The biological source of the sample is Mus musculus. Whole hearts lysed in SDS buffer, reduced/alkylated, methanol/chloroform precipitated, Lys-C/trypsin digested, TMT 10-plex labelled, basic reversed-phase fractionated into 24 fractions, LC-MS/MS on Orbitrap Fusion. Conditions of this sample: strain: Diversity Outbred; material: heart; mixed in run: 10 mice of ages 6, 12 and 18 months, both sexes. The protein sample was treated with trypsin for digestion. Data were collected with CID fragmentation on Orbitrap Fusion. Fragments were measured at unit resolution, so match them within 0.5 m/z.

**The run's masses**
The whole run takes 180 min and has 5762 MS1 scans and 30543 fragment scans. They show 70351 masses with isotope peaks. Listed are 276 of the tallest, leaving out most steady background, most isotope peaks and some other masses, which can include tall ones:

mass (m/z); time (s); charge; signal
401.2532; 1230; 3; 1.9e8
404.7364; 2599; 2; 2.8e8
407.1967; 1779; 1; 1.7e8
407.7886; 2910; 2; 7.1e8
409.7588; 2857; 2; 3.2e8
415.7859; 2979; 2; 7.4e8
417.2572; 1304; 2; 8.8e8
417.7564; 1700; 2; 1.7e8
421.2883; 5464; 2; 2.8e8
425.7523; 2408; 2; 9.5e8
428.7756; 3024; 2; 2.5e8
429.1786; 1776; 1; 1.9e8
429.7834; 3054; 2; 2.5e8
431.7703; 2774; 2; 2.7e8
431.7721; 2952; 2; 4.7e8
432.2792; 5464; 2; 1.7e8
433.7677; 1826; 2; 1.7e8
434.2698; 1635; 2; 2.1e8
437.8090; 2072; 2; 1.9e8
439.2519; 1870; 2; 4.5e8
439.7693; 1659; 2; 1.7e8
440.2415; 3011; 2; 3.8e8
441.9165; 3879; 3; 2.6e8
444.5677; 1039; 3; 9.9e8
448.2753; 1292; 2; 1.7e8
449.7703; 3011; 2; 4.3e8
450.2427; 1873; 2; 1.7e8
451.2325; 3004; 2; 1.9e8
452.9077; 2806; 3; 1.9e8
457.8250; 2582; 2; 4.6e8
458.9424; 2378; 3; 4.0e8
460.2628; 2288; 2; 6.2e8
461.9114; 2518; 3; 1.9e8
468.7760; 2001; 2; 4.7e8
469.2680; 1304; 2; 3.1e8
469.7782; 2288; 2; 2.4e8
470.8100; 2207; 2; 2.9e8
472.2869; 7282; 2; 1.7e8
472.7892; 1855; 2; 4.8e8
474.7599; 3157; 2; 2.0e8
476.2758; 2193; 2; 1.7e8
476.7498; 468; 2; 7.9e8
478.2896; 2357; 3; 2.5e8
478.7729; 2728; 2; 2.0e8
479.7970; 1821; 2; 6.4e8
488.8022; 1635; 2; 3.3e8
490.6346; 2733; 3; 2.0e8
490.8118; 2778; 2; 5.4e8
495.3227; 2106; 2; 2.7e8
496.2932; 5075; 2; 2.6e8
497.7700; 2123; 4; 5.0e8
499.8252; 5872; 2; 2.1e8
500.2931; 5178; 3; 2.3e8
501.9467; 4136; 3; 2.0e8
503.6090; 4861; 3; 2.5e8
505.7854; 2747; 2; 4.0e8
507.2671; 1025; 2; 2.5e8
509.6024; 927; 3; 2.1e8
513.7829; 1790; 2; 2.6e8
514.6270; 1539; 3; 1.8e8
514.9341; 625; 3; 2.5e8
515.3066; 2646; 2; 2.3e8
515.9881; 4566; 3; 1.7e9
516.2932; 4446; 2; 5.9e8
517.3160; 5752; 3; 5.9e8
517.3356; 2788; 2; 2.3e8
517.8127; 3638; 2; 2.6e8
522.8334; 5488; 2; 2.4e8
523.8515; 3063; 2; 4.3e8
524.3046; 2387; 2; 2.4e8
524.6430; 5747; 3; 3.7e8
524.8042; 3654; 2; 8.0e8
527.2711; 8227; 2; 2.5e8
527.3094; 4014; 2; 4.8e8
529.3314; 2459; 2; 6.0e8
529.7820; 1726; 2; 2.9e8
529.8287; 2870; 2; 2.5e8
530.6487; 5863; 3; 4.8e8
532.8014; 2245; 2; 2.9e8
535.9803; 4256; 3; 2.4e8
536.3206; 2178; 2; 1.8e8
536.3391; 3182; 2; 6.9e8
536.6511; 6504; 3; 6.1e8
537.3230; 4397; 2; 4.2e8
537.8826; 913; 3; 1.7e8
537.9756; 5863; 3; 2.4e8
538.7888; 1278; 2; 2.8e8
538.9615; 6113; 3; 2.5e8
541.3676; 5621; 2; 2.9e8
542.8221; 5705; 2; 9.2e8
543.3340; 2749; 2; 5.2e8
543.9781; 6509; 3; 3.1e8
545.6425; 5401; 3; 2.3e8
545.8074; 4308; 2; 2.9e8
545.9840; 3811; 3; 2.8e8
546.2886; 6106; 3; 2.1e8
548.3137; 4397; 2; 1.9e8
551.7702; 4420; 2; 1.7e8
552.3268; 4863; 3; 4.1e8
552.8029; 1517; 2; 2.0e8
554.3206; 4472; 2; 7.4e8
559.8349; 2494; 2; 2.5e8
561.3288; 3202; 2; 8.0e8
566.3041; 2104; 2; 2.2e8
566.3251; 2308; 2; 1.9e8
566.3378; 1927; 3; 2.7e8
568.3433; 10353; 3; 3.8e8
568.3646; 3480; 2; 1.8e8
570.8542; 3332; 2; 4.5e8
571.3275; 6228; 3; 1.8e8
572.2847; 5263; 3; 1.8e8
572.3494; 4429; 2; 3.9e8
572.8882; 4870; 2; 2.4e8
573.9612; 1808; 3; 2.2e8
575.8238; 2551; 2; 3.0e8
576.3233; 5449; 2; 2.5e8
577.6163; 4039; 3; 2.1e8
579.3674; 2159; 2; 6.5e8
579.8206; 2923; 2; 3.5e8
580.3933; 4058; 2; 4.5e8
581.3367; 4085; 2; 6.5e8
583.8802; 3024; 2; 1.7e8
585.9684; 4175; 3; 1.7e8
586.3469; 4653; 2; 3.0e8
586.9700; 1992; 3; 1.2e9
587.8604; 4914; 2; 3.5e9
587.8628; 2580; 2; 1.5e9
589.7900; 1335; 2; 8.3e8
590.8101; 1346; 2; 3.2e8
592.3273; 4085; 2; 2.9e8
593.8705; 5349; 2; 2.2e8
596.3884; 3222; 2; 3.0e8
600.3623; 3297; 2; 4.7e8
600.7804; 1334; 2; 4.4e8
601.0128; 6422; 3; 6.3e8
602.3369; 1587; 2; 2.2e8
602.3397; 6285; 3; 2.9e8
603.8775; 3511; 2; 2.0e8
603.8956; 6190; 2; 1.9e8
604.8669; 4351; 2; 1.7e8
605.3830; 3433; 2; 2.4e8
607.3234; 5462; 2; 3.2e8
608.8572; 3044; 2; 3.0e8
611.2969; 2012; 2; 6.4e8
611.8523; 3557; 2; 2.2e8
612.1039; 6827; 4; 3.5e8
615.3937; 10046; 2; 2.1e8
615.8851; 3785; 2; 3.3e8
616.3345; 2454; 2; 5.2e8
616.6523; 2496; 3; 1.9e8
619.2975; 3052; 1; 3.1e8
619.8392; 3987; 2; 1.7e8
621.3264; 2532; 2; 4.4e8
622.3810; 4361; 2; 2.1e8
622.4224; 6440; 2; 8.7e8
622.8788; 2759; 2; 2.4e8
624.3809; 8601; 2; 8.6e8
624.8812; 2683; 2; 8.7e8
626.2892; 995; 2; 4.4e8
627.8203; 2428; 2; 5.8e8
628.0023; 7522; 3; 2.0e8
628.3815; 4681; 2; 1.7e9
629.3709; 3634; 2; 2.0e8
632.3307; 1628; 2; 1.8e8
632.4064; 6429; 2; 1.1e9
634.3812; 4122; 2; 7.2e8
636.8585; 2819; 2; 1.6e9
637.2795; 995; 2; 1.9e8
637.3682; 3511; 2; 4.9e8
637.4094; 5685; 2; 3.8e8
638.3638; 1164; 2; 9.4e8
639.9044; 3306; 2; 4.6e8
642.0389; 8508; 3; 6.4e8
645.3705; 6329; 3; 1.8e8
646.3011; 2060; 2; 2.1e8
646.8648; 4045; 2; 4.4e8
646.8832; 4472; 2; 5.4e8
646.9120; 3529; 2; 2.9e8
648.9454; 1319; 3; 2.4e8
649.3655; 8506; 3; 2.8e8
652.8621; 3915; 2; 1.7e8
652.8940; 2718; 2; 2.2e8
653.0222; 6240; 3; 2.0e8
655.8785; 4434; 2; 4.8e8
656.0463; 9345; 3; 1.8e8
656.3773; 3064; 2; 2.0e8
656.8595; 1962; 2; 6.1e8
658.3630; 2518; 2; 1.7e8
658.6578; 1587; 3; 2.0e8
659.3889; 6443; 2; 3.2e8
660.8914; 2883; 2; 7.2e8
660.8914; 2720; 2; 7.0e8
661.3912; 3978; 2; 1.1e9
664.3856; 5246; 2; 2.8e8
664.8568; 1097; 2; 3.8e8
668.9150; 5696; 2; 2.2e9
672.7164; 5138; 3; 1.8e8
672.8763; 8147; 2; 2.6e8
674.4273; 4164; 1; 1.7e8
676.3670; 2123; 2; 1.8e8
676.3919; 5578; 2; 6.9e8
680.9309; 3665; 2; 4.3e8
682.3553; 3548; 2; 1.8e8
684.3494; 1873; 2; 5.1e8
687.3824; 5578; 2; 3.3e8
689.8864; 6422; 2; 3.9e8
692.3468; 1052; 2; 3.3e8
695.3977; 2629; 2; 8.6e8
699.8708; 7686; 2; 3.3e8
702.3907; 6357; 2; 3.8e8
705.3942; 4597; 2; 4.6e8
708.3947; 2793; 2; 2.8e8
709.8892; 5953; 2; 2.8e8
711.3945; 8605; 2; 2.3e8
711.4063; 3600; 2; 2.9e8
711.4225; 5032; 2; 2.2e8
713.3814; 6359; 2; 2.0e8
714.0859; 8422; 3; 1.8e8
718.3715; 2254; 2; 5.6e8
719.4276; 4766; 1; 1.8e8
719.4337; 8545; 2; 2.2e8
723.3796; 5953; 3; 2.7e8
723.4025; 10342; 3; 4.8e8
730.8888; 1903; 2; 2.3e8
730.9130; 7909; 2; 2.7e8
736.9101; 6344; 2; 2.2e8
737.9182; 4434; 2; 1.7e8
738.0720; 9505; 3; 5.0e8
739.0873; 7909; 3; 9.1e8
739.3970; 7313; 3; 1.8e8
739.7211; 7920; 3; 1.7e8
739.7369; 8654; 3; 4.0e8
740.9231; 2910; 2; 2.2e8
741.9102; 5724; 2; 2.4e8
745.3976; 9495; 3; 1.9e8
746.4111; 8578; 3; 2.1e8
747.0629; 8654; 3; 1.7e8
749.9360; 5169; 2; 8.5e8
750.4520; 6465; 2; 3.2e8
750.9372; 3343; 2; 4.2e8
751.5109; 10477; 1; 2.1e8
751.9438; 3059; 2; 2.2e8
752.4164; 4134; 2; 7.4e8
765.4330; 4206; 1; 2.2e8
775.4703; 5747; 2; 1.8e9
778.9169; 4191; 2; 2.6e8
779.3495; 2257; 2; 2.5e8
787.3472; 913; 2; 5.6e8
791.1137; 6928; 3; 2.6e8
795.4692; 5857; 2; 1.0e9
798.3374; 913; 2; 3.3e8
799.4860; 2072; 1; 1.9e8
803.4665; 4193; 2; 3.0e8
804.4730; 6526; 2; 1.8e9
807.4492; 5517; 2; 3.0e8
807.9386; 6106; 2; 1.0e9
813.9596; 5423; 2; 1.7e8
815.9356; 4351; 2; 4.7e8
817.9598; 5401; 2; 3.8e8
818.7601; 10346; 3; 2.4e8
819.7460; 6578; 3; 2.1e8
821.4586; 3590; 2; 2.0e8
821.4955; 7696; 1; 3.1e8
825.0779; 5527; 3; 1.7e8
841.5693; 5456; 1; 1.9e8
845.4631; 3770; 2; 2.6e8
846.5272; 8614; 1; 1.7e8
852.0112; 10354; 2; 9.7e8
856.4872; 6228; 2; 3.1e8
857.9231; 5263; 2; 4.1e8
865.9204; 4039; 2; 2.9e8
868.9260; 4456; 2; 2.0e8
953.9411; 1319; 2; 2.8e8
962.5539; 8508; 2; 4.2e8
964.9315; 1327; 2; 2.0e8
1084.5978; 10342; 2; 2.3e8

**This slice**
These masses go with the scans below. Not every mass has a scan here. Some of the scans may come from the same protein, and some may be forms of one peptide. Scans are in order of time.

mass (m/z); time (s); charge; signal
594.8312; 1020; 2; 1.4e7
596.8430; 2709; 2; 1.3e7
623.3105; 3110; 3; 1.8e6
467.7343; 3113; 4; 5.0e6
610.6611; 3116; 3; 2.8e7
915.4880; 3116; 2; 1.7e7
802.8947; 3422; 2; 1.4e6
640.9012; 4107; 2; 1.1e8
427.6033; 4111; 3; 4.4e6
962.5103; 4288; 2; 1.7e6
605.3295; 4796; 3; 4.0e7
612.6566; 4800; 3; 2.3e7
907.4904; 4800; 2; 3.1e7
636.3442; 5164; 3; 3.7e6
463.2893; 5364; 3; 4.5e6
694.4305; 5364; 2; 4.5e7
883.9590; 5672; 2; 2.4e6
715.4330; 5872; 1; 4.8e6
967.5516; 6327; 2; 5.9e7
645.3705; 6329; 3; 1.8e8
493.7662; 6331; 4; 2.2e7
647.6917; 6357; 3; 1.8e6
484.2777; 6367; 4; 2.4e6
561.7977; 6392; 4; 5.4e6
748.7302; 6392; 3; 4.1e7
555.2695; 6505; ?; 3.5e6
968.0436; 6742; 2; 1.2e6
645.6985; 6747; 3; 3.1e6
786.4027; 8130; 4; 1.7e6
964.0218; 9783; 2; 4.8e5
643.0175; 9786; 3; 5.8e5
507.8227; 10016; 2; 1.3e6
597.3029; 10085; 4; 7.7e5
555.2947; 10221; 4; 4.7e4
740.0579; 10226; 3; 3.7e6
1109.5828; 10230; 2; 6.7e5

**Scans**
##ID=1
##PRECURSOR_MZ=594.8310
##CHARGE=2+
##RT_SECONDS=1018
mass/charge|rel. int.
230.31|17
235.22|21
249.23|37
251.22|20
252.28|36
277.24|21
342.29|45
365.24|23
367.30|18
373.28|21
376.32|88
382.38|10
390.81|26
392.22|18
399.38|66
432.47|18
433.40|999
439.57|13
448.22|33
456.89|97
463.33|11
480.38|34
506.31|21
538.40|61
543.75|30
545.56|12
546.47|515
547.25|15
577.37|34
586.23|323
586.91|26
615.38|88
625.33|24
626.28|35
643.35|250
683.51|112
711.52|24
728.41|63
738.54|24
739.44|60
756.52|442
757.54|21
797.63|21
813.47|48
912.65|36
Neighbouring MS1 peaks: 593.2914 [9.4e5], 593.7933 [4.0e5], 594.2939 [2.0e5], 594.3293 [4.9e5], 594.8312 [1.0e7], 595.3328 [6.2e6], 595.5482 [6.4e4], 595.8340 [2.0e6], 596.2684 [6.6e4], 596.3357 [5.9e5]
Fragment assignments:
376.32	y1+
433.40	y2+
546.47	y3+
683.51	y4+
342.29	y4++
797.63	y5+
399.38	y5++
912.65	y6+
456.89	y6++
538.40	y7++
277.24	b2+
392.22	b3+
506.31	b4+
643.35	b5+
756.52	b6+
813.47	b7+
625.33	b5-H2O+
626.28	b5-NH3+
738.54	b6-H2O+
739.44	b6-NH3+
249.23	a2+
615.38	a5+
728.41	a6+
586.23	precursor-H2O++
757.54	b6+ 13C
Candidate: LYDNHLGK[+229.1629]
Match probability: 99%
Protein: Myosin-6 (Myh6, Q02566) (or a close relative)

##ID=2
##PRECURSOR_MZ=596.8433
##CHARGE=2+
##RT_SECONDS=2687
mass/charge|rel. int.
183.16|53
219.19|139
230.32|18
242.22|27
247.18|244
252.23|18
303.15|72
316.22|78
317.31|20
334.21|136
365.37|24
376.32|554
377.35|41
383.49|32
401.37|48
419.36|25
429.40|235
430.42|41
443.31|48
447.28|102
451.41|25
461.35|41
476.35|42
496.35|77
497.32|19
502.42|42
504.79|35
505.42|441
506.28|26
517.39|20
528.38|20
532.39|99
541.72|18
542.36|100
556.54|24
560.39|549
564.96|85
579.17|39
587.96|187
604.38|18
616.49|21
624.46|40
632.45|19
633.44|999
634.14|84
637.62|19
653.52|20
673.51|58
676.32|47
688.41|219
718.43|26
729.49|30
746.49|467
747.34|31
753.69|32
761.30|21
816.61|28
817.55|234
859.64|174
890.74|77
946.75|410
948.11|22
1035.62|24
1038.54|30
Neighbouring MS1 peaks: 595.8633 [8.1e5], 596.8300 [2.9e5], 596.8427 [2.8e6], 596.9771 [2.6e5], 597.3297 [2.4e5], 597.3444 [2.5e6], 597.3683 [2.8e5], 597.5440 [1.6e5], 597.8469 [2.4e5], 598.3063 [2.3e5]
Fragment assignments:
376.32	y1+
505.42	y2+
633.44	y3+
746.49	y4+
859.64	y5+
946.75	y6+
247.18	b2+
334.21	b3+
447.28	b4+
560.39	b5+
688.41	b6+
817.55	b7+
616.49	y3-NH3+
729.49	y4-NH3+
316.22	b3-H2O+
429.40	b4-H2O+
542.36	b5-H2O+
219.19	a2+
532.39	a5+
587.96	precursor-H2O++
377.35	y1+ 13C
506.28	y2+ 13C
747.34	y4+ 13C
Candidate: M[+15.9949]VSLLQEK[+229.1629]
Match probability: 99%
Protein: Myosin-6 (Myh6, Q02566) (or a close relative)

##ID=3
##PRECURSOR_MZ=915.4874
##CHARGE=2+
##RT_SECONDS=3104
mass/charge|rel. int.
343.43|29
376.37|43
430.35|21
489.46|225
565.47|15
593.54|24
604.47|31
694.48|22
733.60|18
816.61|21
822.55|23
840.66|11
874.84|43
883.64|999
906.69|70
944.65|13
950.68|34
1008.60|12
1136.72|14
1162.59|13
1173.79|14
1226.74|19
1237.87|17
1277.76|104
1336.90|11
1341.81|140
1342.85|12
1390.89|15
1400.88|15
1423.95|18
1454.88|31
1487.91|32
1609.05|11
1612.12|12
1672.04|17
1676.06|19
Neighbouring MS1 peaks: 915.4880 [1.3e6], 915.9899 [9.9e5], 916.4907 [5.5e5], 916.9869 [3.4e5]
Fragment assignments:
376.37	y1+
489.46	y2+
604.47	y3+
733.60	y4+
1487.91	y10+
343.43	b1+
430.35	b2+
593.54	b3+
694.48	b4+
822.55	b5+
950.68	b6+
1226.74	b8+
1341.81	b9+
1454.88	b10+
565.47	a3+
906.69	precursor-H2O++
1342.85	b9+ 13C
Candidate: [+229.1629]-LSYTQQM[+15.9949]EDLK[+229.1629]
Match probability: 99%
Protein: Myosin-6 (Myh6, Q02566)

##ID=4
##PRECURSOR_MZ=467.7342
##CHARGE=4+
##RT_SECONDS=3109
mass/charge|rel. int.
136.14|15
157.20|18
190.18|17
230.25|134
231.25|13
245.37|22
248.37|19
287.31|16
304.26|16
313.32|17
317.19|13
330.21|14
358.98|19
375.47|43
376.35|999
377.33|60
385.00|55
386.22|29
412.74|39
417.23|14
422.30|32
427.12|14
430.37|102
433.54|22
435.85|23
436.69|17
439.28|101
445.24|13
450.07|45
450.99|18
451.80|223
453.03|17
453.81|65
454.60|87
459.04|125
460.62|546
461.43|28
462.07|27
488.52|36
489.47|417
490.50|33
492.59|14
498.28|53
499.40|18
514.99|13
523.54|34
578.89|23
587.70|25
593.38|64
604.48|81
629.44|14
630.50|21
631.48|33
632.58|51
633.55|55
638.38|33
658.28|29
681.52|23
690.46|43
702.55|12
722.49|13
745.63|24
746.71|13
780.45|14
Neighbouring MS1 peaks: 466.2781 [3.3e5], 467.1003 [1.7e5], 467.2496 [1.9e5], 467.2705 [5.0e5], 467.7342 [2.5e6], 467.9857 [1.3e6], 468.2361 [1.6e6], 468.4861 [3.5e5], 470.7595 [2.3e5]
Compared with scan 3, this peptide measures about 37.95 Da heavier. Recurring here: scan 3's b2+, b3+, y1+, y2+ and y3+.
Fragment assignments:
376.35	y1+
489.47	y2+
245.37	y2++
604.48	y3+
638.38	y8++
430.37	b2+
593.38	b3+
690.46	b9++
377.33	y1+ 13C
490.50	y2+ 13C
Candidate: [+229.1629]-LSYTQQM[+15.9949]EDLK[+229.1629], carrying a calcium ion in place of two protons (+37.947 Da) at an undetermined site
Match probability: 90%
Protein: Myosin-6 (Myh6, Q02566)

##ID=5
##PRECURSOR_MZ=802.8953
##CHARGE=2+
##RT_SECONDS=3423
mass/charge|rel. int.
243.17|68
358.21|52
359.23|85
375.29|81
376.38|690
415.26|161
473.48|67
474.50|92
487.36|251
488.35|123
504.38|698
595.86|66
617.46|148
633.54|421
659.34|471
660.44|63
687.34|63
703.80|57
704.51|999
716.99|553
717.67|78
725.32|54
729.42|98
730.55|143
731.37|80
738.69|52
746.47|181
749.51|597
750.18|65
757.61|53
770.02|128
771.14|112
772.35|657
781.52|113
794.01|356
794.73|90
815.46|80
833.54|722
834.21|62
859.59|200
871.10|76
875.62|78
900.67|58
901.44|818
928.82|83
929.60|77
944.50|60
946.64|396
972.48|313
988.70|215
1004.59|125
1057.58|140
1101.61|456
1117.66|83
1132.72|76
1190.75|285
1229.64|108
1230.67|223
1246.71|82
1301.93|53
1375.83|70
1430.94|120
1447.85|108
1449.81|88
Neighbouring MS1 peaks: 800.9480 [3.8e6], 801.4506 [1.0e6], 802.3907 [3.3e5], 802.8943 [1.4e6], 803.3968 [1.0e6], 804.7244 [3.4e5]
Fragment assignments:
375.29	y3+
504.38	y4+
617.46	y5+
746.47	y6+
875.62	y7+
1004.59	y8+
1117.66	y9+
1246.71	y10+
359.23	b1+
488.35	b2+
730.55	b4+
859.59	b5+
988.70	b6+
1101.61	b7+
1230.67	b8+
1301.93	b9+
358.21	y3-NH3+
487.36	y4-NH3+
729.42	y6-NH3+
1229.64	y10-NH3+
794.01	precursor-H2O++
731.37	b4+ 13C
Candidate: [+229.1629]-EELEEEIEAER
Match probability: 50%
Also possible: [+229.1629]-EELEEELEAER (confidence 50%)
The sequence fits with Ile and with Leu.
Protein: Myosin-6 (Myh6, Q02566) (or a close relative)

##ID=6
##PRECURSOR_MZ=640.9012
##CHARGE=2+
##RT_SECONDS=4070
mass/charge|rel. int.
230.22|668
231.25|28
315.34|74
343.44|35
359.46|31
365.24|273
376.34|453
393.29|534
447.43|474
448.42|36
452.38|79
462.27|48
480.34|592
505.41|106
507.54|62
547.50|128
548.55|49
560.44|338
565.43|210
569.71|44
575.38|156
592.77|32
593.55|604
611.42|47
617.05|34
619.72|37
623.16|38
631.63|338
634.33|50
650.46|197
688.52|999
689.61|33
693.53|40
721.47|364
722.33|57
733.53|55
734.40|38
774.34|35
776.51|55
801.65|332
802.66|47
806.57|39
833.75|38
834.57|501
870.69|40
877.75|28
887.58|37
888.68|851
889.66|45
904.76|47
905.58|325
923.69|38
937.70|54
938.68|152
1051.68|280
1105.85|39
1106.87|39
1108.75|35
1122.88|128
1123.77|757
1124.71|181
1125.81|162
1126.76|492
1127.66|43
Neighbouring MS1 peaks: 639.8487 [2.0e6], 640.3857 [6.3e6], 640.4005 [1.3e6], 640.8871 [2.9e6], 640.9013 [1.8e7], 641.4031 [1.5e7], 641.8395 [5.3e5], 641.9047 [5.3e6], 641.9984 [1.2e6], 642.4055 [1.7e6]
Fragment assignments:
376.34	y1+
447.43	y2+
560.44	y3+
631.63	y4+
688.52	y5+
801.65	y6+
888.68	y7+
393.29	b1+
480.34	b2+
593.55	b3+
650.46	b4+
721.47	b5+
834.57	b6+
905.58	b7+
870.69	y7-H2O+
462.27	b2-H2O+
575.38	b3-H2O+
887.58	b7-H2O+
365.24	a1+
452.38	a2+
565.43	a3+
693.53	a5+
806.57	a6+
448.42	y2+ 13C
689.61	y5+ 13C
722.33	b5+ 13C
802.66	y6+ 13C
889.66	y7+ 13C
Candidate: [+229.1629]-YSIGALAK[+229.1629]
Match probability: 99%
Protein: Myosin-6 (Myh6, Q02566)

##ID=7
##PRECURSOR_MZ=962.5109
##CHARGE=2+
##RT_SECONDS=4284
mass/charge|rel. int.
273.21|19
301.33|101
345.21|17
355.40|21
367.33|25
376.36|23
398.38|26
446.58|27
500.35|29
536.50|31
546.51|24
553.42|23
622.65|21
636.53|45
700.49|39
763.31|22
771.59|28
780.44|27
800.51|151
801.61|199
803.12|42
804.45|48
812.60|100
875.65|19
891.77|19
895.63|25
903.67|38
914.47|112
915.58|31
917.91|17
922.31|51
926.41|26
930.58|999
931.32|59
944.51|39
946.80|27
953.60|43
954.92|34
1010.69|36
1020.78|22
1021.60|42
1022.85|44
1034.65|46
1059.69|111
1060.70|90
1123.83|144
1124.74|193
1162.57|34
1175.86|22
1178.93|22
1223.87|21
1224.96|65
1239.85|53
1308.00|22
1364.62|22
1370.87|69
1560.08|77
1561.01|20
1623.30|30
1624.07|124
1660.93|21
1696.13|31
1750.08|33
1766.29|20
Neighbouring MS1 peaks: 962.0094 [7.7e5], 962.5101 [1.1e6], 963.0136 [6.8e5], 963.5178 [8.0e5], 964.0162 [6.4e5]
Fragment assignments:
553.42	y4+
700.49	y5+
1123.83	y9+
301.33	b1+
800.51	b6+
914.47	b7+
1124.74	b9+
1223.87	b10+
1370.87	b11+
895.63	y7-NH3+
915.58	b7+ 13C
Candidate: [+229.1629]-APGVMDNPLVM[+15.9949]HQLR picked at isotope +1
Match probability: 99%
Protein: Myosin-6 (Myh6, Q02566)

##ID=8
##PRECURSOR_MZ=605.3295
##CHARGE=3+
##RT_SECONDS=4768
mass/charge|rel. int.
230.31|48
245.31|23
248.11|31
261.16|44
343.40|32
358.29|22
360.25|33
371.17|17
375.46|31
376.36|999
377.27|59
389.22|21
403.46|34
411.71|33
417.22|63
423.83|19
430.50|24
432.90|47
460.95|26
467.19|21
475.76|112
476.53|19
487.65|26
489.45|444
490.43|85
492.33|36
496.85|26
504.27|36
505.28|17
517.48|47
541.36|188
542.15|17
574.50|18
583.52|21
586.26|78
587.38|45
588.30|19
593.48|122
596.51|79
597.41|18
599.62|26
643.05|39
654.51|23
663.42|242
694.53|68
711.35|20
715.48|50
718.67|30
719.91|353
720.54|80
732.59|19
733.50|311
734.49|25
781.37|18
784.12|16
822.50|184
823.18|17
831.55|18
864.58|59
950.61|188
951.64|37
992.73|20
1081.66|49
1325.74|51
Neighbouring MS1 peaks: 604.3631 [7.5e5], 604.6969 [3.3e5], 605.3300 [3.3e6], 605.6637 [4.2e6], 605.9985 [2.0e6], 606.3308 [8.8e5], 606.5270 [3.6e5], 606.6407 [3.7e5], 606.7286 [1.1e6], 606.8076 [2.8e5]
Relative to scan 3, the neutral mass is about 15.99 Da lighter. Shared peaks include scan 3's b2+, b3+, b4+, b5+, b6+, y1+, y2+ and y4+. Moved by the same mass: scan 3's b9+ to 1325.74.
Fragment assignments:
376.36	y1+
489.45	y2+
245.31	y2++
733.50	y4+
864.58	y5+
432.90	y5++
496.85	y6++
343.40	b1+
430.50	b2+
593.48	b3+
694.53	b4+
822.50	b5+
950.61	b6+
475.76	b6++
1081.66	b7+
541.36	b7++
1325.74	b9+
663.42	b9++
719.91	b10++
715.48	y4-H2O+
654.51	b9-H2O++
377.27	y1+ 13C
490.43	y2+ 13C
734.49	y4+ 13C
951.64	b6+ 13C
Candidate: [+229.1629]-LSYTQQMEDLK[+229.1629]
Match probability: 99%
Protein: Myosin-6 (Myh6, Q02566)

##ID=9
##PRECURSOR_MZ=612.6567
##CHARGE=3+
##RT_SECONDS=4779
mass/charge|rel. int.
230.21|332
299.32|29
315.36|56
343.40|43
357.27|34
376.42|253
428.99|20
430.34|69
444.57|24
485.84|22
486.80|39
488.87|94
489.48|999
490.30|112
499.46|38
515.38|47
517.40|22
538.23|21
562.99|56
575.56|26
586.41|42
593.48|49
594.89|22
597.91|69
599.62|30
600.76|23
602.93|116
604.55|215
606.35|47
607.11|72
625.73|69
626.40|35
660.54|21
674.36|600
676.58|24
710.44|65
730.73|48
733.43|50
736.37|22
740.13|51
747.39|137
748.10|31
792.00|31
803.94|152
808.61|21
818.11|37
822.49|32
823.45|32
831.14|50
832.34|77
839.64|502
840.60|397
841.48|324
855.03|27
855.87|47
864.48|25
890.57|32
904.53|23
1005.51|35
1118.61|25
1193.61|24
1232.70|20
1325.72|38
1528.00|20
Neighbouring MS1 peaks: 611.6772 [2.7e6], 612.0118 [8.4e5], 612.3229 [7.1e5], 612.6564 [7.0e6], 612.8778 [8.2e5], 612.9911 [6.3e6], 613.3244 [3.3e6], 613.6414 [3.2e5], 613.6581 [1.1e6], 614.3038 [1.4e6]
Fragment assignments: no assignments
Candidate: no confident match

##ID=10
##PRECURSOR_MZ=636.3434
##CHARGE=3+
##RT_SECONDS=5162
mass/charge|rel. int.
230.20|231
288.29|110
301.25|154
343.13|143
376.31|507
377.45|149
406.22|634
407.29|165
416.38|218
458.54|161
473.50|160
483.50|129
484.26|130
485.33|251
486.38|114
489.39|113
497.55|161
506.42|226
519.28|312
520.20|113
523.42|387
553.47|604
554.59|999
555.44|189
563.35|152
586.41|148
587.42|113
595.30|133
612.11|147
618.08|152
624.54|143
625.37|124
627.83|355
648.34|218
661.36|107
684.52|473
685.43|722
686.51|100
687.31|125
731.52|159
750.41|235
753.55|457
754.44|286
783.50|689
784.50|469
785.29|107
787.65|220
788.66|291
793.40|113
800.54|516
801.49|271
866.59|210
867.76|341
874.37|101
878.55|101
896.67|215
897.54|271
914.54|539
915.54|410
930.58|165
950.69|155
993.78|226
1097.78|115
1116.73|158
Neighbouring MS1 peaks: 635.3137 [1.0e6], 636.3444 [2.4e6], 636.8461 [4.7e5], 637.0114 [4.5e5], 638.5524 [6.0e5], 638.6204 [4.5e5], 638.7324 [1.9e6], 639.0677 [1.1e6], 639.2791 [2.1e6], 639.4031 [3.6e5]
Fragment assignments:
288.29	y2+
416.38	y3+
553.47	y4+
684.52	y5+
783.50	y6+
896.67	y7+
993.78	y8+
554.59	y9++
612.11	y10++
485.33	y12+++
301.25	b1+
685.43	b5+
800.54	b6+
914.54	b7+
506.42	b8++
497.55	y8++ or b8-H2O++
686.51	b5+ 13C
801.49	b6+ 13C
Candidate: [+229.1629]-APGVMDNPLVMHQLR
Match probability: 99%
Protein: Myosin-6 (Myh6, Q02566)

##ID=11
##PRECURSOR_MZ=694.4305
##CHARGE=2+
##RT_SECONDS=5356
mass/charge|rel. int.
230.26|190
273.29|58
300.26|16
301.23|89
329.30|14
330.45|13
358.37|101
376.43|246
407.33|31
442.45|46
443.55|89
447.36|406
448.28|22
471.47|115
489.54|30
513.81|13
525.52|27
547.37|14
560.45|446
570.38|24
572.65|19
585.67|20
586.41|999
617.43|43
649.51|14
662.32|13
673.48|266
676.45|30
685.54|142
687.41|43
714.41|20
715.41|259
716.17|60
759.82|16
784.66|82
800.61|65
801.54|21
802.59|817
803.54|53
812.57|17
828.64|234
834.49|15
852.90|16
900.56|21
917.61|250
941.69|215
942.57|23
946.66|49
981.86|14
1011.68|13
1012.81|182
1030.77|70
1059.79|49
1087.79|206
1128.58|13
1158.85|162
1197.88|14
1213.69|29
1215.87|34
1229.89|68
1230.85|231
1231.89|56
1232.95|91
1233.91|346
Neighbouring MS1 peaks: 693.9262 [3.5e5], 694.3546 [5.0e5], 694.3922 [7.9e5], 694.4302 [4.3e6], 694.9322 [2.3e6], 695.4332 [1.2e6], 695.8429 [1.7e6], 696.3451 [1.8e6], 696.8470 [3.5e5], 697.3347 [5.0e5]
Fragment assignments:
376.43	y1+
447.36	y2+
560.45	y3+
673.48	y4+
802.59	y5+
917.61	y6+
1030.77	y7+
1087.79	y8+
301.23	b1+
358.37	b2+
471.47	b3+
586.41	b4+
715.41	b5+
828.64	b6+
941.69	b7+
784.66	y5-H2O+
900.56	y6-NH3+
273.29	a1+
443.55	a3+
687.41	a5+
800.61	a6+
1012.81	b8+ or y7-H2O+
685.54	precursor-H2O++
448.28	y2+ 13C
803.54	y5+ 13C
942.57	b7+ 13C
Candidate: [+229.1629]-AGLDEIIAK[+229.1629]
Match probability: 99%
Protein: Myosin-6 (Myh6, Q02566)

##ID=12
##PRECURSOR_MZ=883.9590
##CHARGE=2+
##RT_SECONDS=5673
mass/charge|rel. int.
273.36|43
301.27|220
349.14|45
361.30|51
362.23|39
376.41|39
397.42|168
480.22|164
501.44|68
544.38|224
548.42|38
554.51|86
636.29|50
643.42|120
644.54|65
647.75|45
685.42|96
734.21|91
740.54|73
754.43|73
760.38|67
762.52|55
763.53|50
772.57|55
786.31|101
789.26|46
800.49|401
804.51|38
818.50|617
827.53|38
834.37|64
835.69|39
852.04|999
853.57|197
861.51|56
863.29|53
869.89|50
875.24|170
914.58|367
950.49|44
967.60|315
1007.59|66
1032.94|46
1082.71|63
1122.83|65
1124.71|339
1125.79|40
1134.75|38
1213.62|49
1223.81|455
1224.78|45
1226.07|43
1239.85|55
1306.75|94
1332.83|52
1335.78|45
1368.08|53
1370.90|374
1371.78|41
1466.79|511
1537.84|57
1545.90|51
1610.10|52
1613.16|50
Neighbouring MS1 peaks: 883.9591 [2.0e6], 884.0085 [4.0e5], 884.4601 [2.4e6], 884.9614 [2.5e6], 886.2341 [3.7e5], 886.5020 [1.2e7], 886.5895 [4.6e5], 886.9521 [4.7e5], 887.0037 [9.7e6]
Compared with scan 10, the neutral mass is about 140.10 Da lighter. Shared peaks include that scan's b1+, b6+ and b7+. Moved by the same mass: that scan's y5+ to 544.38 (y4+ here), y6+ to 643.42 (y5+ here), y8+ to 853.57 (y7+ here).
Fragment assignments:
397.42	y3+
544.38	y4+
643.42	y5+
853.57	y7+
967.60	y8+
1082.71	y9+
1213.62	y10+
1466.79	y13+
734.21	y13++
301.27	b1+
554.51	b4+
800.49	b6+
914.58	b7+
1124.71	b9+
1223.81	b10+
1370.90	b11+
818.50	b13++
950.49	y8-NH3+
273.36	a1+
772.57	a6+
685.42	b5+ or y12++
875.24	precursor-H2O++
644.54	y5+ 13C
1125.79	b9+ 13C
1224.78	b10+ 13C
1371.78	b11+ 13C
Candidate: [+229.1629]-APGVMDNPLVM[+15.9949]HQL
Match probability: 99%
Protein: Myosin-6 (Myh6, Q02566)

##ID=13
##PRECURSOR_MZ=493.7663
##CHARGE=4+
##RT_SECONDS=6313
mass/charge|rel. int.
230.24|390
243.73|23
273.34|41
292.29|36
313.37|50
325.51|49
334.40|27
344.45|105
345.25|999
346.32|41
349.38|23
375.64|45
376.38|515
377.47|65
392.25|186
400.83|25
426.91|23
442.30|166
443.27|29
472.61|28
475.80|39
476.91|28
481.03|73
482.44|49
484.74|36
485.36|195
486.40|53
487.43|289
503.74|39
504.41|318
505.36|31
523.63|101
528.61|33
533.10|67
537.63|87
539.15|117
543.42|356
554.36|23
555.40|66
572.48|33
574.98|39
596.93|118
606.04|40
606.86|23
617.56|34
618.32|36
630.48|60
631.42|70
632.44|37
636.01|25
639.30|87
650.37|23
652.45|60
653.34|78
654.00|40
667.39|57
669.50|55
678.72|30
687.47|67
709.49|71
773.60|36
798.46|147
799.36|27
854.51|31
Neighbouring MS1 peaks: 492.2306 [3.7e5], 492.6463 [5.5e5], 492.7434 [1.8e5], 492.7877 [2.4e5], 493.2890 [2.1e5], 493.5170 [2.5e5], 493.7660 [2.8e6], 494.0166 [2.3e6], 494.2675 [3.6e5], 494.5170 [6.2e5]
Fragment assignments:
376.38	y1+
504.41	y2+
667.39	y3+
709.49	y10++
345.25	b1+
442.30	b2+
555.40	b3+
669.50	b4+
596.93	b9++
487.43	y2-NH3+
377.47	y1+ 13C
443.27	b2+ 13C
505.36	y2+ 13C
Candidate: [+229.1629]-DPLNETVVGLYQK[+229.1629] + a calcium ion in place of two protons (+37.947 Da) (site open)
Match probability: 90%
Protein: Myosin-6 (Myh6, Q02566) (or a close relative)

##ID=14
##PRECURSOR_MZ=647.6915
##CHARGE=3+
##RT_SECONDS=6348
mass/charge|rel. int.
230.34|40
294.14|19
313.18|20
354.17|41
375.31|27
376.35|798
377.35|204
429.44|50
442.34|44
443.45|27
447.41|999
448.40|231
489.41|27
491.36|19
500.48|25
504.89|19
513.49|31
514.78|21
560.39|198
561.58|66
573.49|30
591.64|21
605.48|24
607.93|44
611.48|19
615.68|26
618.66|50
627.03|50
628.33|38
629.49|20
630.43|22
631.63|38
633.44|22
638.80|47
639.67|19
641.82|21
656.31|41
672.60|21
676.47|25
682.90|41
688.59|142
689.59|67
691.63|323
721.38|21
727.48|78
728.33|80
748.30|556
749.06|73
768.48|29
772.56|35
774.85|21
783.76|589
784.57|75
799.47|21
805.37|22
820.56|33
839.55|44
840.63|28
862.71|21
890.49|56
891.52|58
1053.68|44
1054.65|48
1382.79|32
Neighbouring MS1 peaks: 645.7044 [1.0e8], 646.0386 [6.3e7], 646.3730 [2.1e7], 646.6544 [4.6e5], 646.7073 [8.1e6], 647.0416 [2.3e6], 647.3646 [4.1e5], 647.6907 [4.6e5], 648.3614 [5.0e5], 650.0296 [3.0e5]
Compared with scan 6, the neutral mass is about 660.26 Da heavier. Shared peaks include scan 6's y1+, y2+, y3+, y4+ and y5+. Moved by the same mass: scan 6's b1+ to 1053.68 (b9+ here).
Fragment assignments:
376.35	y1+
447.41	y2+
560.39	y3+
631.63	y4+
688.59	y5+
607.93	y9++
628.33	b6+
727.48	b7+
890.49	b8+
1053.68	b9+
691.63	b13++
748.30	b14++
783.76	b15++
429.44	y2-H2O+
354.17	b4-H2O+
377.35	y1+ 13C
448.40	y2+ 13C
561.58	y3+ 13C
629.49	b6+ 13C
689.59	y5+ 13C
Candidate: GQSVQQVYYSIGALAK[+229.1629]
Match probability: 99%
Protein: Myosin-6 (Myh6, Q02566)

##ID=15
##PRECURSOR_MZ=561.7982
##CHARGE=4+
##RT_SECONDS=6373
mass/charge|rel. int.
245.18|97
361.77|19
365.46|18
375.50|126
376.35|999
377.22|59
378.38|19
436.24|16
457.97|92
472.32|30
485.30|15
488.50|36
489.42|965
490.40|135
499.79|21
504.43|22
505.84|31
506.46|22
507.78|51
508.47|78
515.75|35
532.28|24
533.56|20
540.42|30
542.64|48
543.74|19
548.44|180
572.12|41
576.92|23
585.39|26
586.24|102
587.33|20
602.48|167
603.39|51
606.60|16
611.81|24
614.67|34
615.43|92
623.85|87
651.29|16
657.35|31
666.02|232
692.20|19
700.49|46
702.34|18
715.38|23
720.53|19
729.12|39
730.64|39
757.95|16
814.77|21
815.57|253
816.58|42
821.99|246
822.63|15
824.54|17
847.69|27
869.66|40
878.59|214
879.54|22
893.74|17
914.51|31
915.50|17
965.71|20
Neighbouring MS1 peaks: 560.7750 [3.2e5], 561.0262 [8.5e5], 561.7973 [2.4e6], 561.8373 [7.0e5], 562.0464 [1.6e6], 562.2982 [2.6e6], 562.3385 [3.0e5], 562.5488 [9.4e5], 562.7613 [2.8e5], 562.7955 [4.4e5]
Fragment assignments:
376.35	y1+
489.42	y2+
245.18	y2++
602.48	y3+
730.64	y4+
615.43	y8++
666.02	y9++
715.38	y10++
472.32	b2+
700.49	b4+
815.57	b5+
914.51	b6+
457.97	b6++
508.47	b7++
878.59	b13++
377.22	y1+ 13C
490.40	y2+ 13C
603.39	y3+ 13C
816.58	b5+ 13C
915.50	b6+ 13C
Candidate: [+229.1629]-LELDDVTSNM[+15.9949]EQIIK[+229.1629] with a sodium ion in place of a proton (+21.982 Da) (unlocalised)
Match probability: 90%
Protein: Myosin-6 (Myh6, Q02566) (or a close relative)

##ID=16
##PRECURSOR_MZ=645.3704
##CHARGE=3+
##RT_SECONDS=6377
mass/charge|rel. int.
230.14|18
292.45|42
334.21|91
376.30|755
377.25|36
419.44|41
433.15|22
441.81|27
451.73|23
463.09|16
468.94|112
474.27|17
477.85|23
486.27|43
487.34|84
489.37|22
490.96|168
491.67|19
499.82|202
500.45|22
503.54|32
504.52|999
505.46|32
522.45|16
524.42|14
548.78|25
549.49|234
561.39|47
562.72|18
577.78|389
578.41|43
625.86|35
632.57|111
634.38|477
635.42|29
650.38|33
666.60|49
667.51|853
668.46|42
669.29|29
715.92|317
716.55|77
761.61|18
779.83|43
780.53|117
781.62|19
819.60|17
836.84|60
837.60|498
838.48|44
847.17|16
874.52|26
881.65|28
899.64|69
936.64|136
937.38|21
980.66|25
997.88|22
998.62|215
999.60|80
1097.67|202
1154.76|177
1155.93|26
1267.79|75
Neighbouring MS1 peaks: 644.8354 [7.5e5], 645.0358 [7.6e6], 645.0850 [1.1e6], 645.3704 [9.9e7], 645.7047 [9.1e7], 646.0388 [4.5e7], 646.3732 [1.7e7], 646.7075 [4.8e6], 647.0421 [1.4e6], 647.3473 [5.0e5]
Against scan 13, the neutral mass is about 37.95 Da lighter. The peaks in common include scan 13's y1+, y2+ and y3+. Shifted by that mass, divided by the ion's charge: that scan's b9++ to 577.78.
Fragment assignments:
376.30	y1+
504.52	y2+
667.51	y3+
334.21	y3++
780.53	y4+
837.60	y5+
419.44	y5++
936.64	y6+
468.94	y6++
899.64	b6+
998.62	b7+
499.82	b7++
1097.67	b8+
549.49	b8++
1154.76	b9+
577.78	b9++
1267.79	b10+
634.38	b10++
715.92	b11++
487.34	y2-NH3+
650.38	y3-NH3+
819.60	y5-H2O+
980.66	b7-H2O+
490.96	b7-H2O++
377.25	y1+ 13C
505.46	y2+ 13C
668.46	y3+ 13C
781.62	y4+ 13C
838.48	y5+ 13C
999.60	b7+ 13C
1155.93	b9+ 13C
Candidate: [+229.1629]-DPLNETVVGLYQK[+229.1629]
Match probability: 99%
Protein: Myosin-6 (Myh6, Q02566) (or a close relative)

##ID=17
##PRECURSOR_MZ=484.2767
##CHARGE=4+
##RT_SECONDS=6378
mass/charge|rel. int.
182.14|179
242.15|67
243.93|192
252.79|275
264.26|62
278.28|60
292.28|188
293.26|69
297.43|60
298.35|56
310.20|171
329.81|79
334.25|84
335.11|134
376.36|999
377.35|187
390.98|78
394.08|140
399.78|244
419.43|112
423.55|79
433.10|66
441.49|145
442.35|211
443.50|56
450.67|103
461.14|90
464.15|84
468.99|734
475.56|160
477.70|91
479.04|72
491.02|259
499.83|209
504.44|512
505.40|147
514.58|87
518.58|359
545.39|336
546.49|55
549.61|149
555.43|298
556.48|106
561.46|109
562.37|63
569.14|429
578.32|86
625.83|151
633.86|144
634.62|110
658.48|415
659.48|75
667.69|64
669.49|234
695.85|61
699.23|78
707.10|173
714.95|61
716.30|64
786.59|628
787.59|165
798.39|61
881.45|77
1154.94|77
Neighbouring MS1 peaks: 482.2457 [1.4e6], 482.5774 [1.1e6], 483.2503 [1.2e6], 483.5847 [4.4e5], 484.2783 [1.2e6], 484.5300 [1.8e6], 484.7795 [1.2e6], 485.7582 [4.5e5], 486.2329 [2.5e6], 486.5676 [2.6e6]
The same neutral mass as scan 16, at another charge and at about the same time. The peaks in common include that scan's b7++, b8++, y1+, y2+, y3++, y5++ and y6++.
Fragment assignments:
376.36	y1+
504.44	y2+
252.79	y2++
334.25	y3++
390.98	y4++
419.43	y5++
468.99	y6++
518.58	y7++
569.14	y8++
442.35	b2+
555.43	b3+
278.28	b3++
669.49	b4+
798.39	b5+
399.78	b5++
450.67	b6++
499.83	b7++
549.61	b8++
786.59	y12-H2O++
881.45	b6-H2O+
441.49	b6-H2O++
491.02	b7-H2O++
707.10	b11-H2O++
377.35	y1+ 13C
443.50	b2+ 13C
505.40	y2+ 13C
556.48	b3+ 13C
Candidate: [+229.1629]-DPLNETVVGLYQK[+229.1629]
Match probability: 90%
Protein: Myosin-6 (Myh6, Q02566) (or a close relative)

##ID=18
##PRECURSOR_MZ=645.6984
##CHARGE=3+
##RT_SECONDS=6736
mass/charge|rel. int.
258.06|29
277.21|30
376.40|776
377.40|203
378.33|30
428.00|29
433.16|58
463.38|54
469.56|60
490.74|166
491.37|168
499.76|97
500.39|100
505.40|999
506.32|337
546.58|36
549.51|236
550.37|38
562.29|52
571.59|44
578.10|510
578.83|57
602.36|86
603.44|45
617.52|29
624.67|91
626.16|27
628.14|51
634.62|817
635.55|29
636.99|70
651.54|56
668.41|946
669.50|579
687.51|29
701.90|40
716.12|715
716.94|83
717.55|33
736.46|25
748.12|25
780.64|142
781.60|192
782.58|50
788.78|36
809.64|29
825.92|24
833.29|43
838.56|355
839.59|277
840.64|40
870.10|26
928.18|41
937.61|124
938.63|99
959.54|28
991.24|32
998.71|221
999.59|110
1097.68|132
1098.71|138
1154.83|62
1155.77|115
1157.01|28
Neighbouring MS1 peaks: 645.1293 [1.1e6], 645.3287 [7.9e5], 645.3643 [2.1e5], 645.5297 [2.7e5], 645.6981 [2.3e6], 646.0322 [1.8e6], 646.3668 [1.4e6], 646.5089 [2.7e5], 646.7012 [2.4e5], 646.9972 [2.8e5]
Relative to scan 16, the neutral mass is about 0.98 Da heavier. The peaks in common include that scan's b7++, b8+, b8++, b9+, b9++, b10++, b11++ and y1+.
Fragment assignments:
376.40	y1+
505.40	y2+
668.41	y3+
781.60	y4+
838.56	y5+
937.61	y6+
469.56	y6++
998.71	b7+
499.76	b7++
1097.68	b8+
549.51	b8++
1154.83	b9+
578.10	b9++
634.62	b10++
716.12	b11++
780.64	b12++
377.40	y1+ 13C
506.32	y2+ 13C
782.58	y4+ 13C
999.59	b7+ 13C
Candidate: [+229.1629]-DPLNETVVGLYQ[+0.9840]K[+229.1629]
Match probability: 99%
Protein: Myosin-6 (Myh6, Q02566) (or a close relative)

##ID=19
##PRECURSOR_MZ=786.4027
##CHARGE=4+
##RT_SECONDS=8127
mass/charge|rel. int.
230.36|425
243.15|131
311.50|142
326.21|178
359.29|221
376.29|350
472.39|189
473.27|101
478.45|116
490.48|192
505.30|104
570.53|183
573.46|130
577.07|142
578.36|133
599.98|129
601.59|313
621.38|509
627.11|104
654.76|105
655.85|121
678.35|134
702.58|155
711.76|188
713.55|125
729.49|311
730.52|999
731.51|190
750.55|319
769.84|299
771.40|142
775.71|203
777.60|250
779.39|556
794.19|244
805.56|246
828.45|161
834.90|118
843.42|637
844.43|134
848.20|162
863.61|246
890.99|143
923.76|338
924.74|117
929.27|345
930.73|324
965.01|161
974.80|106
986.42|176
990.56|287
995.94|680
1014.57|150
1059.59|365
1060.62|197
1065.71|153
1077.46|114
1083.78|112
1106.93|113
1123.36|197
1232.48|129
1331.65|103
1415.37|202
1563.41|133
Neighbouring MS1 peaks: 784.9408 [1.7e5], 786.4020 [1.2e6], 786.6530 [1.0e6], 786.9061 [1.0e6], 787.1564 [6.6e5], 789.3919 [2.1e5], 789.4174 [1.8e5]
Fragment assignments: no assignments
Candidate: no peptide assigned

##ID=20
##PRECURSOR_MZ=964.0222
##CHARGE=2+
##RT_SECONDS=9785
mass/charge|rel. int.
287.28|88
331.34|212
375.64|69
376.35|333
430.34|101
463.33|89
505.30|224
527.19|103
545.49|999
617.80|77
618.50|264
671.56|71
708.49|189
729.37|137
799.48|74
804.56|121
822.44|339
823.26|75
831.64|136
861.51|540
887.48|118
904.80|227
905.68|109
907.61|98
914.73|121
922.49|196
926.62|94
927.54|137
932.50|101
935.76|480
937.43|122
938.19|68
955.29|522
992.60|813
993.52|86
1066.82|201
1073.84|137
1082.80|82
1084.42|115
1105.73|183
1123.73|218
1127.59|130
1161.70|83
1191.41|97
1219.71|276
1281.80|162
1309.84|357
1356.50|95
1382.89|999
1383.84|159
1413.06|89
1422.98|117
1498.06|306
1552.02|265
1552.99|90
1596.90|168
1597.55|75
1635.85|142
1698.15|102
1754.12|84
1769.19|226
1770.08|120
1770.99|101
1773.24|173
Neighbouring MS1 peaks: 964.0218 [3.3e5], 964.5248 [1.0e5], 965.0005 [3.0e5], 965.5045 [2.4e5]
Fragment assignments:
376.35	y1+
505.30	y2+
618.50	y3+
861.51	y5+
992.60	y6+
1105.73	y7+
1219.71	y8+
1382.89	y9+
1498.06	y10+
1596.90	y11+
331.34	b1+
430.34	b2+
545.49	b3+
708.49	b4+
822.44	b5+
935.76	b6+
1066.82	b7+
1123.73	b8+
1309.84	b9+
1422.98	b10+
1552.02	b11+
907.61	a6+
1281.80	a9+
804.56	y4+ or b5-H2O+
955.29	precursor-H2O++
823.26	b5+ 13C
993.52	y6+ 13C
1383.84	y9+ 13C
1552.99	b11+ 13C
Candidate: [+229.1629]-TVDYNIMGWLEK[+229.1629]
Match probability: 99%
Protein: Myosin-6 (Myh6, Q02566)

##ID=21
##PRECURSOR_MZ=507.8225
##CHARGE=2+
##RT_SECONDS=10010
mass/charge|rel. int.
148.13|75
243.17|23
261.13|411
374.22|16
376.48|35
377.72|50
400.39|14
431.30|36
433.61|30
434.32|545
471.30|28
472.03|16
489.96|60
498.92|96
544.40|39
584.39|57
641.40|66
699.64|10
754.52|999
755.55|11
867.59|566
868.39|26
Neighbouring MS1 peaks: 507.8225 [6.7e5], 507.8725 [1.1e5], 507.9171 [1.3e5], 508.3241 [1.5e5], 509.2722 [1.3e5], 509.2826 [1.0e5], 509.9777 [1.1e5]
Fragment assignments:
148.13	y1+
261.13	y2+
374.22	y3+
431.30	y4+
544.40	y5+
471.30	b3+
584.39	b4+
641.40	b5+
754.52	b6+
867.59	b7+
243.17	y2-H2O+
498.92	precursor-H2O++
755.55	b6+ 13C
868.39	b7+ 13C
Candidate: [+229.1629]-AGLLGLLE
Match probability: 50%
Also possible: [+229.1629]-AGLLGILE (confidence 50%)
The sequence fits with Ile and with Leu.
Protein: Myosin-6 (Myh6, Q02566) (or a close relative)

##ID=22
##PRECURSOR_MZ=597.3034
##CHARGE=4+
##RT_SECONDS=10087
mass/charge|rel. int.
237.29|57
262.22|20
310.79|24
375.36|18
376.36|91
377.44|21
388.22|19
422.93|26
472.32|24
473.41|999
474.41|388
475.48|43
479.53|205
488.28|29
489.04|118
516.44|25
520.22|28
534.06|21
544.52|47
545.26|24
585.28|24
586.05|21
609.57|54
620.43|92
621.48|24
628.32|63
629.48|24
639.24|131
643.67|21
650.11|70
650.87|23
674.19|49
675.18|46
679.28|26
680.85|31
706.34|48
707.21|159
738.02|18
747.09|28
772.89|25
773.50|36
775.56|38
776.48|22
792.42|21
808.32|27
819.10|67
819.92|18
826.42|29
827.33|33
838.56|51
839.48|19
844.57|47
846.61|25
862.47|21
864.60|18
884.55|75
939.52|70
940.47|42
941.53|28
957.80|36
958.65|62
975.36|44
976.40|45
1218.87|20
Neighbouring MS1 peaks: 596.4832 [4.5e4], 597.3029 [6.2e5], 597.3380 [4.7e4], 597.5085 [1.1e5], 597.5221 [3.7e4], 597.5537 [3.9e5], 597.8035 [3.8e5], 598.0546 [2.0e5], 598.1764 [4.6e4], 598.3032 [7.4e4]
Fragment assignments:
376.36	y1+
473.41	y2+
620.43	y3+
706.34	y9++
628.32	b4+
775.56	b5+
862.47	b6+
479.53	b7-H2O++
377.44	y1+ 13C
474.41	y2+ 13C
621.48	y3+ 13C
629.48	b4+ 13C
776.48	b5+ 13C
Candidate: [+229.1629]-PMGIM[+15.9949]SILEEEC[+57.0215]MFPK[+229.1629]
Match probability: 80%
Also possible: [+229.1629]-PM[+15.9949]GIMSILEEEC[+57.0215]MFPK[+229.1629] (confidence 15%)
Positional isomers that this scan does not fully resolve.
Protein: Myosin-6 (Myh6, Q02566) (or a close relative)

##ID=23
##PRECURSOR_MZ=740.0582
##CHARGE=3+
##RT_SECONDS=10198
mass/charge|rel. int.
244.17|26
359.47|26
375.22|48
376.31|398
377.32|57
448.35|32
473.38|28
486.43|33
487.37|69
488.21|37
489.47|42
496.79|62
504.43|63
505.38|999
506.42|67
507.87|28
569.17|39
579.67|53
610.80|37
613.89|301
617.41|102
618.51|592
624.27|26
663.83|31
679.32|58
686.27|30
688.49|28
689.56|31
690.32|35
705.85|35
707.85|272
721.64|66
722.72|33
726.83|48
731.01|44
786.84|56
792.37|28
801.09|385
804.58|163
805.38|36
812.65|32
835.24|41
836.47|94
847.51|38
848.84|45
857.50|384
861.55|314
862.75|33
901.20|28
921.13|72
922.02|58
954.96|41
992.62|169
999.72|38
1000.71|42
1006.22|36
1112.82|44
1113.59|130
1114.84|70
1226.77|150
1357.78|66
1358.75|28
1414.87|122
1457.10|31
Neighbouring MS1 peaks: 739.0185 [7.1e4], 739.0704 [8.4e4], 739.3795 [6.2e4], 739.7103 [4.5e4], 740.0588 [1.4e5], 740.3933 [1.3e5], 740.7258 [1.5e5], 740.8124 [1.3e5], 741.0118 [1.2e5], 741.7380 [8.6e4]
Relative to scan 20, this peptide measures about 291.12 Da heavier. Shared peaks include scan 20's y1+, y2+, y3+, y5+ and y6+. Shifted by that mass: scan 20's b3+ to 836.47 (b6+ here), b4+ to 999.72 (b7+ here), b5+ to 1113.59 (b8+ here), b6+ to 1226.77 (b9+ here), b7+ to 1357.78 (b10+ here).
Fragment assignments:
376.31	y1+
505.38	y2+
618.51	y3+
804.58	y4+
861.55	y5+
992.62	y6+
836.47	b6+
999.72	b7+
1113.59	b8+
1226.77	b9+
613.89	b9++
1357.78	b10+
1414.87	b11+
707.85	b11++
801.09	b12++
857.50	b13++
487.37	y2-H2O+
377.32	y1+ 13C
506.42	y2+ 13C
862.75	y5+ 13C
1358.75	b10+ 13C
Candidate: [+229.1629]-YAGTVDYNIMGWLEK[+229.1629]
Match probability: 99%
Protein: Myosin-6 (Myh6, Q02566)

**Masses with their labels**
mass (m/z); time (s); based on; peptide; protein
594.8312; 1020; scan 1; LYDNHLGK[+229.1629]; Myh6 (or a close relative)
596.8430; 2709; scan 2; M[+15.9949]VSLLQEK[+229.1629]; Myh6 (or a close relative)
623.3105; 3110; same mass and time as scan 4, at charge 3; [+229.1629]-LSYTQQM[+15.9949]EDLK[+229.1629] and a calcium ion in place of two protons (+37.947 Da), position not fixed by the fragments; Myh6
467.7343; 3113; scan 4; [+229.1629]-LSYTQQM[+15.9949]EDLK[+229.1629] and a calcium ion in place of two protons (+37.947 Da), position not fixed by the fragments; Myh6
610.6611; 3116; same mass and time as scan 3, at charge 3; [+229.1629]-LSYTQQM[+15.9949]EDLK[+229.1629]; Myh6
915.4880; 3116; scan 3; [+229.1629]-LSYTQQM[+15.9949]EDLK[+229.1629]; Myh6
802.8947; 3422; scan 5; [+229.1629]-EELEEEIEAER (I or L uncertain); Myh6 (or a close relative)
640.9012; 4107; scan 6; [+229.1629]-YSIGALAK[+229.1629]; Myh6
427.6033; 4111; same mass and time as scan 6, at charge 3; [+229.1629]-YSIGALAK[+229.1629]; Myh6
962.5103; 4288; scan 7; [+229.1629]-APGVMDNPLVM[+15.9949]HQLR picked at isotope +1; Myh6
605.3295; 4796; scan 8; [+229.1629]-LSYTQQMEDLK[+229.1629]; Myh6
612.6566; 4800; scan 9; not assigned; -
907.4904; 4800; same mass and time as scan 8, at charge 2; [+229.1629]-LSYTQQMEDLK[+229.1629]; Myh6
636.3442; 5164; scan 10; [+229.1629]-APGVMDNPLVMHQLR; Myh6
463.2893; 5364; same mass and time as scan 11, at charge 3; [+229.1629]-AGLDEIIAK[+229.1629]; Myh6
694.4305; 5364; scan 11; [+229.1629]-AGLDEIIAK[+229.1629]; Myh6
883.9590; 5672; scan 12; [+229.1629]-APGVMDNPLVM[+15.9949]HQL; Myh6
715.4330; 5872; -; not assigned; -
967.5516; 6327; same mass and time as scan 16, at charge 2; [+229.1629]-DPLNETVVGLYQK[+229.1629]; Myh6 (or a close relative)
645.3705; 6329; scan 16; [+229.1629]-DPLNETVVGLYQK[+229.1629]; Myh6 (or a close relative)
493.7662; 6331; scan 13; [+229.1629]-DPLNETVVGLYQK[+229.1629] with a calcium ion in place of two protons (+37.947 Da) (unlocalised); Myh6 (or a close relative)
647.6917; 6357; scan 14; GQSVQQVYYSIGALAK[+229.1629]; Myh6
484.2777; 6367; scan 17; [+229.1629]-DPLNETVVGLYQK[+229.1629]; Myh6 (or a close relative)
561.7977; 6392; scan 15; [+229.1629]-LELDDVTSNM[+15.9949]EQIIK[+229.1629] with a sodium ion in place of a proton (+21.982 Da) (unlocalised); Myh6 (or a close relative)
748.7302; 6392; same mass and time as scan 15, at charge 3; [+229.1629]-LELDDVTSNM[+15.9949]EQIIK[+229.1629] with a sodium ion in place of a proton (+21.982 Da); the site is not settled; Myh6 (or a close relative)
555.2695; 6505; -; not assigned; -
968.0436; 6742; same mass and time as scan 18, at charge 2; [+229.1629]-DPLNETVVGLYQ[+0.9840]K[+229.1629]; Myh6 (or a close relative)
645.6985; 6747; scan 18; [+229.1629]-DPLNETVVGLYQ[+0.9840]K[+229.1629]; Myh6 (or a close relative)
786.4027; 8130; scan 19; not assigned; -
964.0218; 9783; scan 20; [+229.1629]-TVDYNIMGWLEK[+229.1629]; Myh6
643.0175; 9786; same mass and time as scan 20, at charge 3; [+229.1629]-TVDYNIMGWLEK[+229.1629]; Myh6
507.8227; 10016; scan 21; [+229.1629]-AGLLGLLE (I or L uncertain); Myh6 (or a close relative)
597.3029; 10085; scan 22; [+229.1629]-PMGIM[+15.9949]SILEEEC[+57.0215]MFPK[+229.1629] (site uncertain); Myh6 (or a close relative)
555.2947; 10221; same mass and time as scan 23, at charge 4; [+229.1629]-YAGTVDYNIMGWLEK[+229.1629]; Myh6
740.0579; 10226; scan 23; [+229.1629]-YAGTVDYNIMGWLEK[+229.1629]; Myh6
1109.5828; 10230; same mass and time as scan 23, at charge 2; [+229.1629]-YAGTVDYNIMGWLEK[+229.1629]; Myh6

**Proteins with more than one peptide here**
- Scans 1, 2, 3, 4, 5, 6, 7, 8, 10, 11, 12, 13, 14, 15, 16, 17, 18, 20, 21, 22 and 23: 15 peptides of Myosin-6 (Myh6, Q02566). These scans cover residues 415-430, 528-543, 553-560, 583-597, 600-612, 682-696, 769-776, 879-886, 985-993, 1118-1128, 1228-1242 and 1308-1318 of its 1938 residues. 7 of the peptides could also come from a close relative.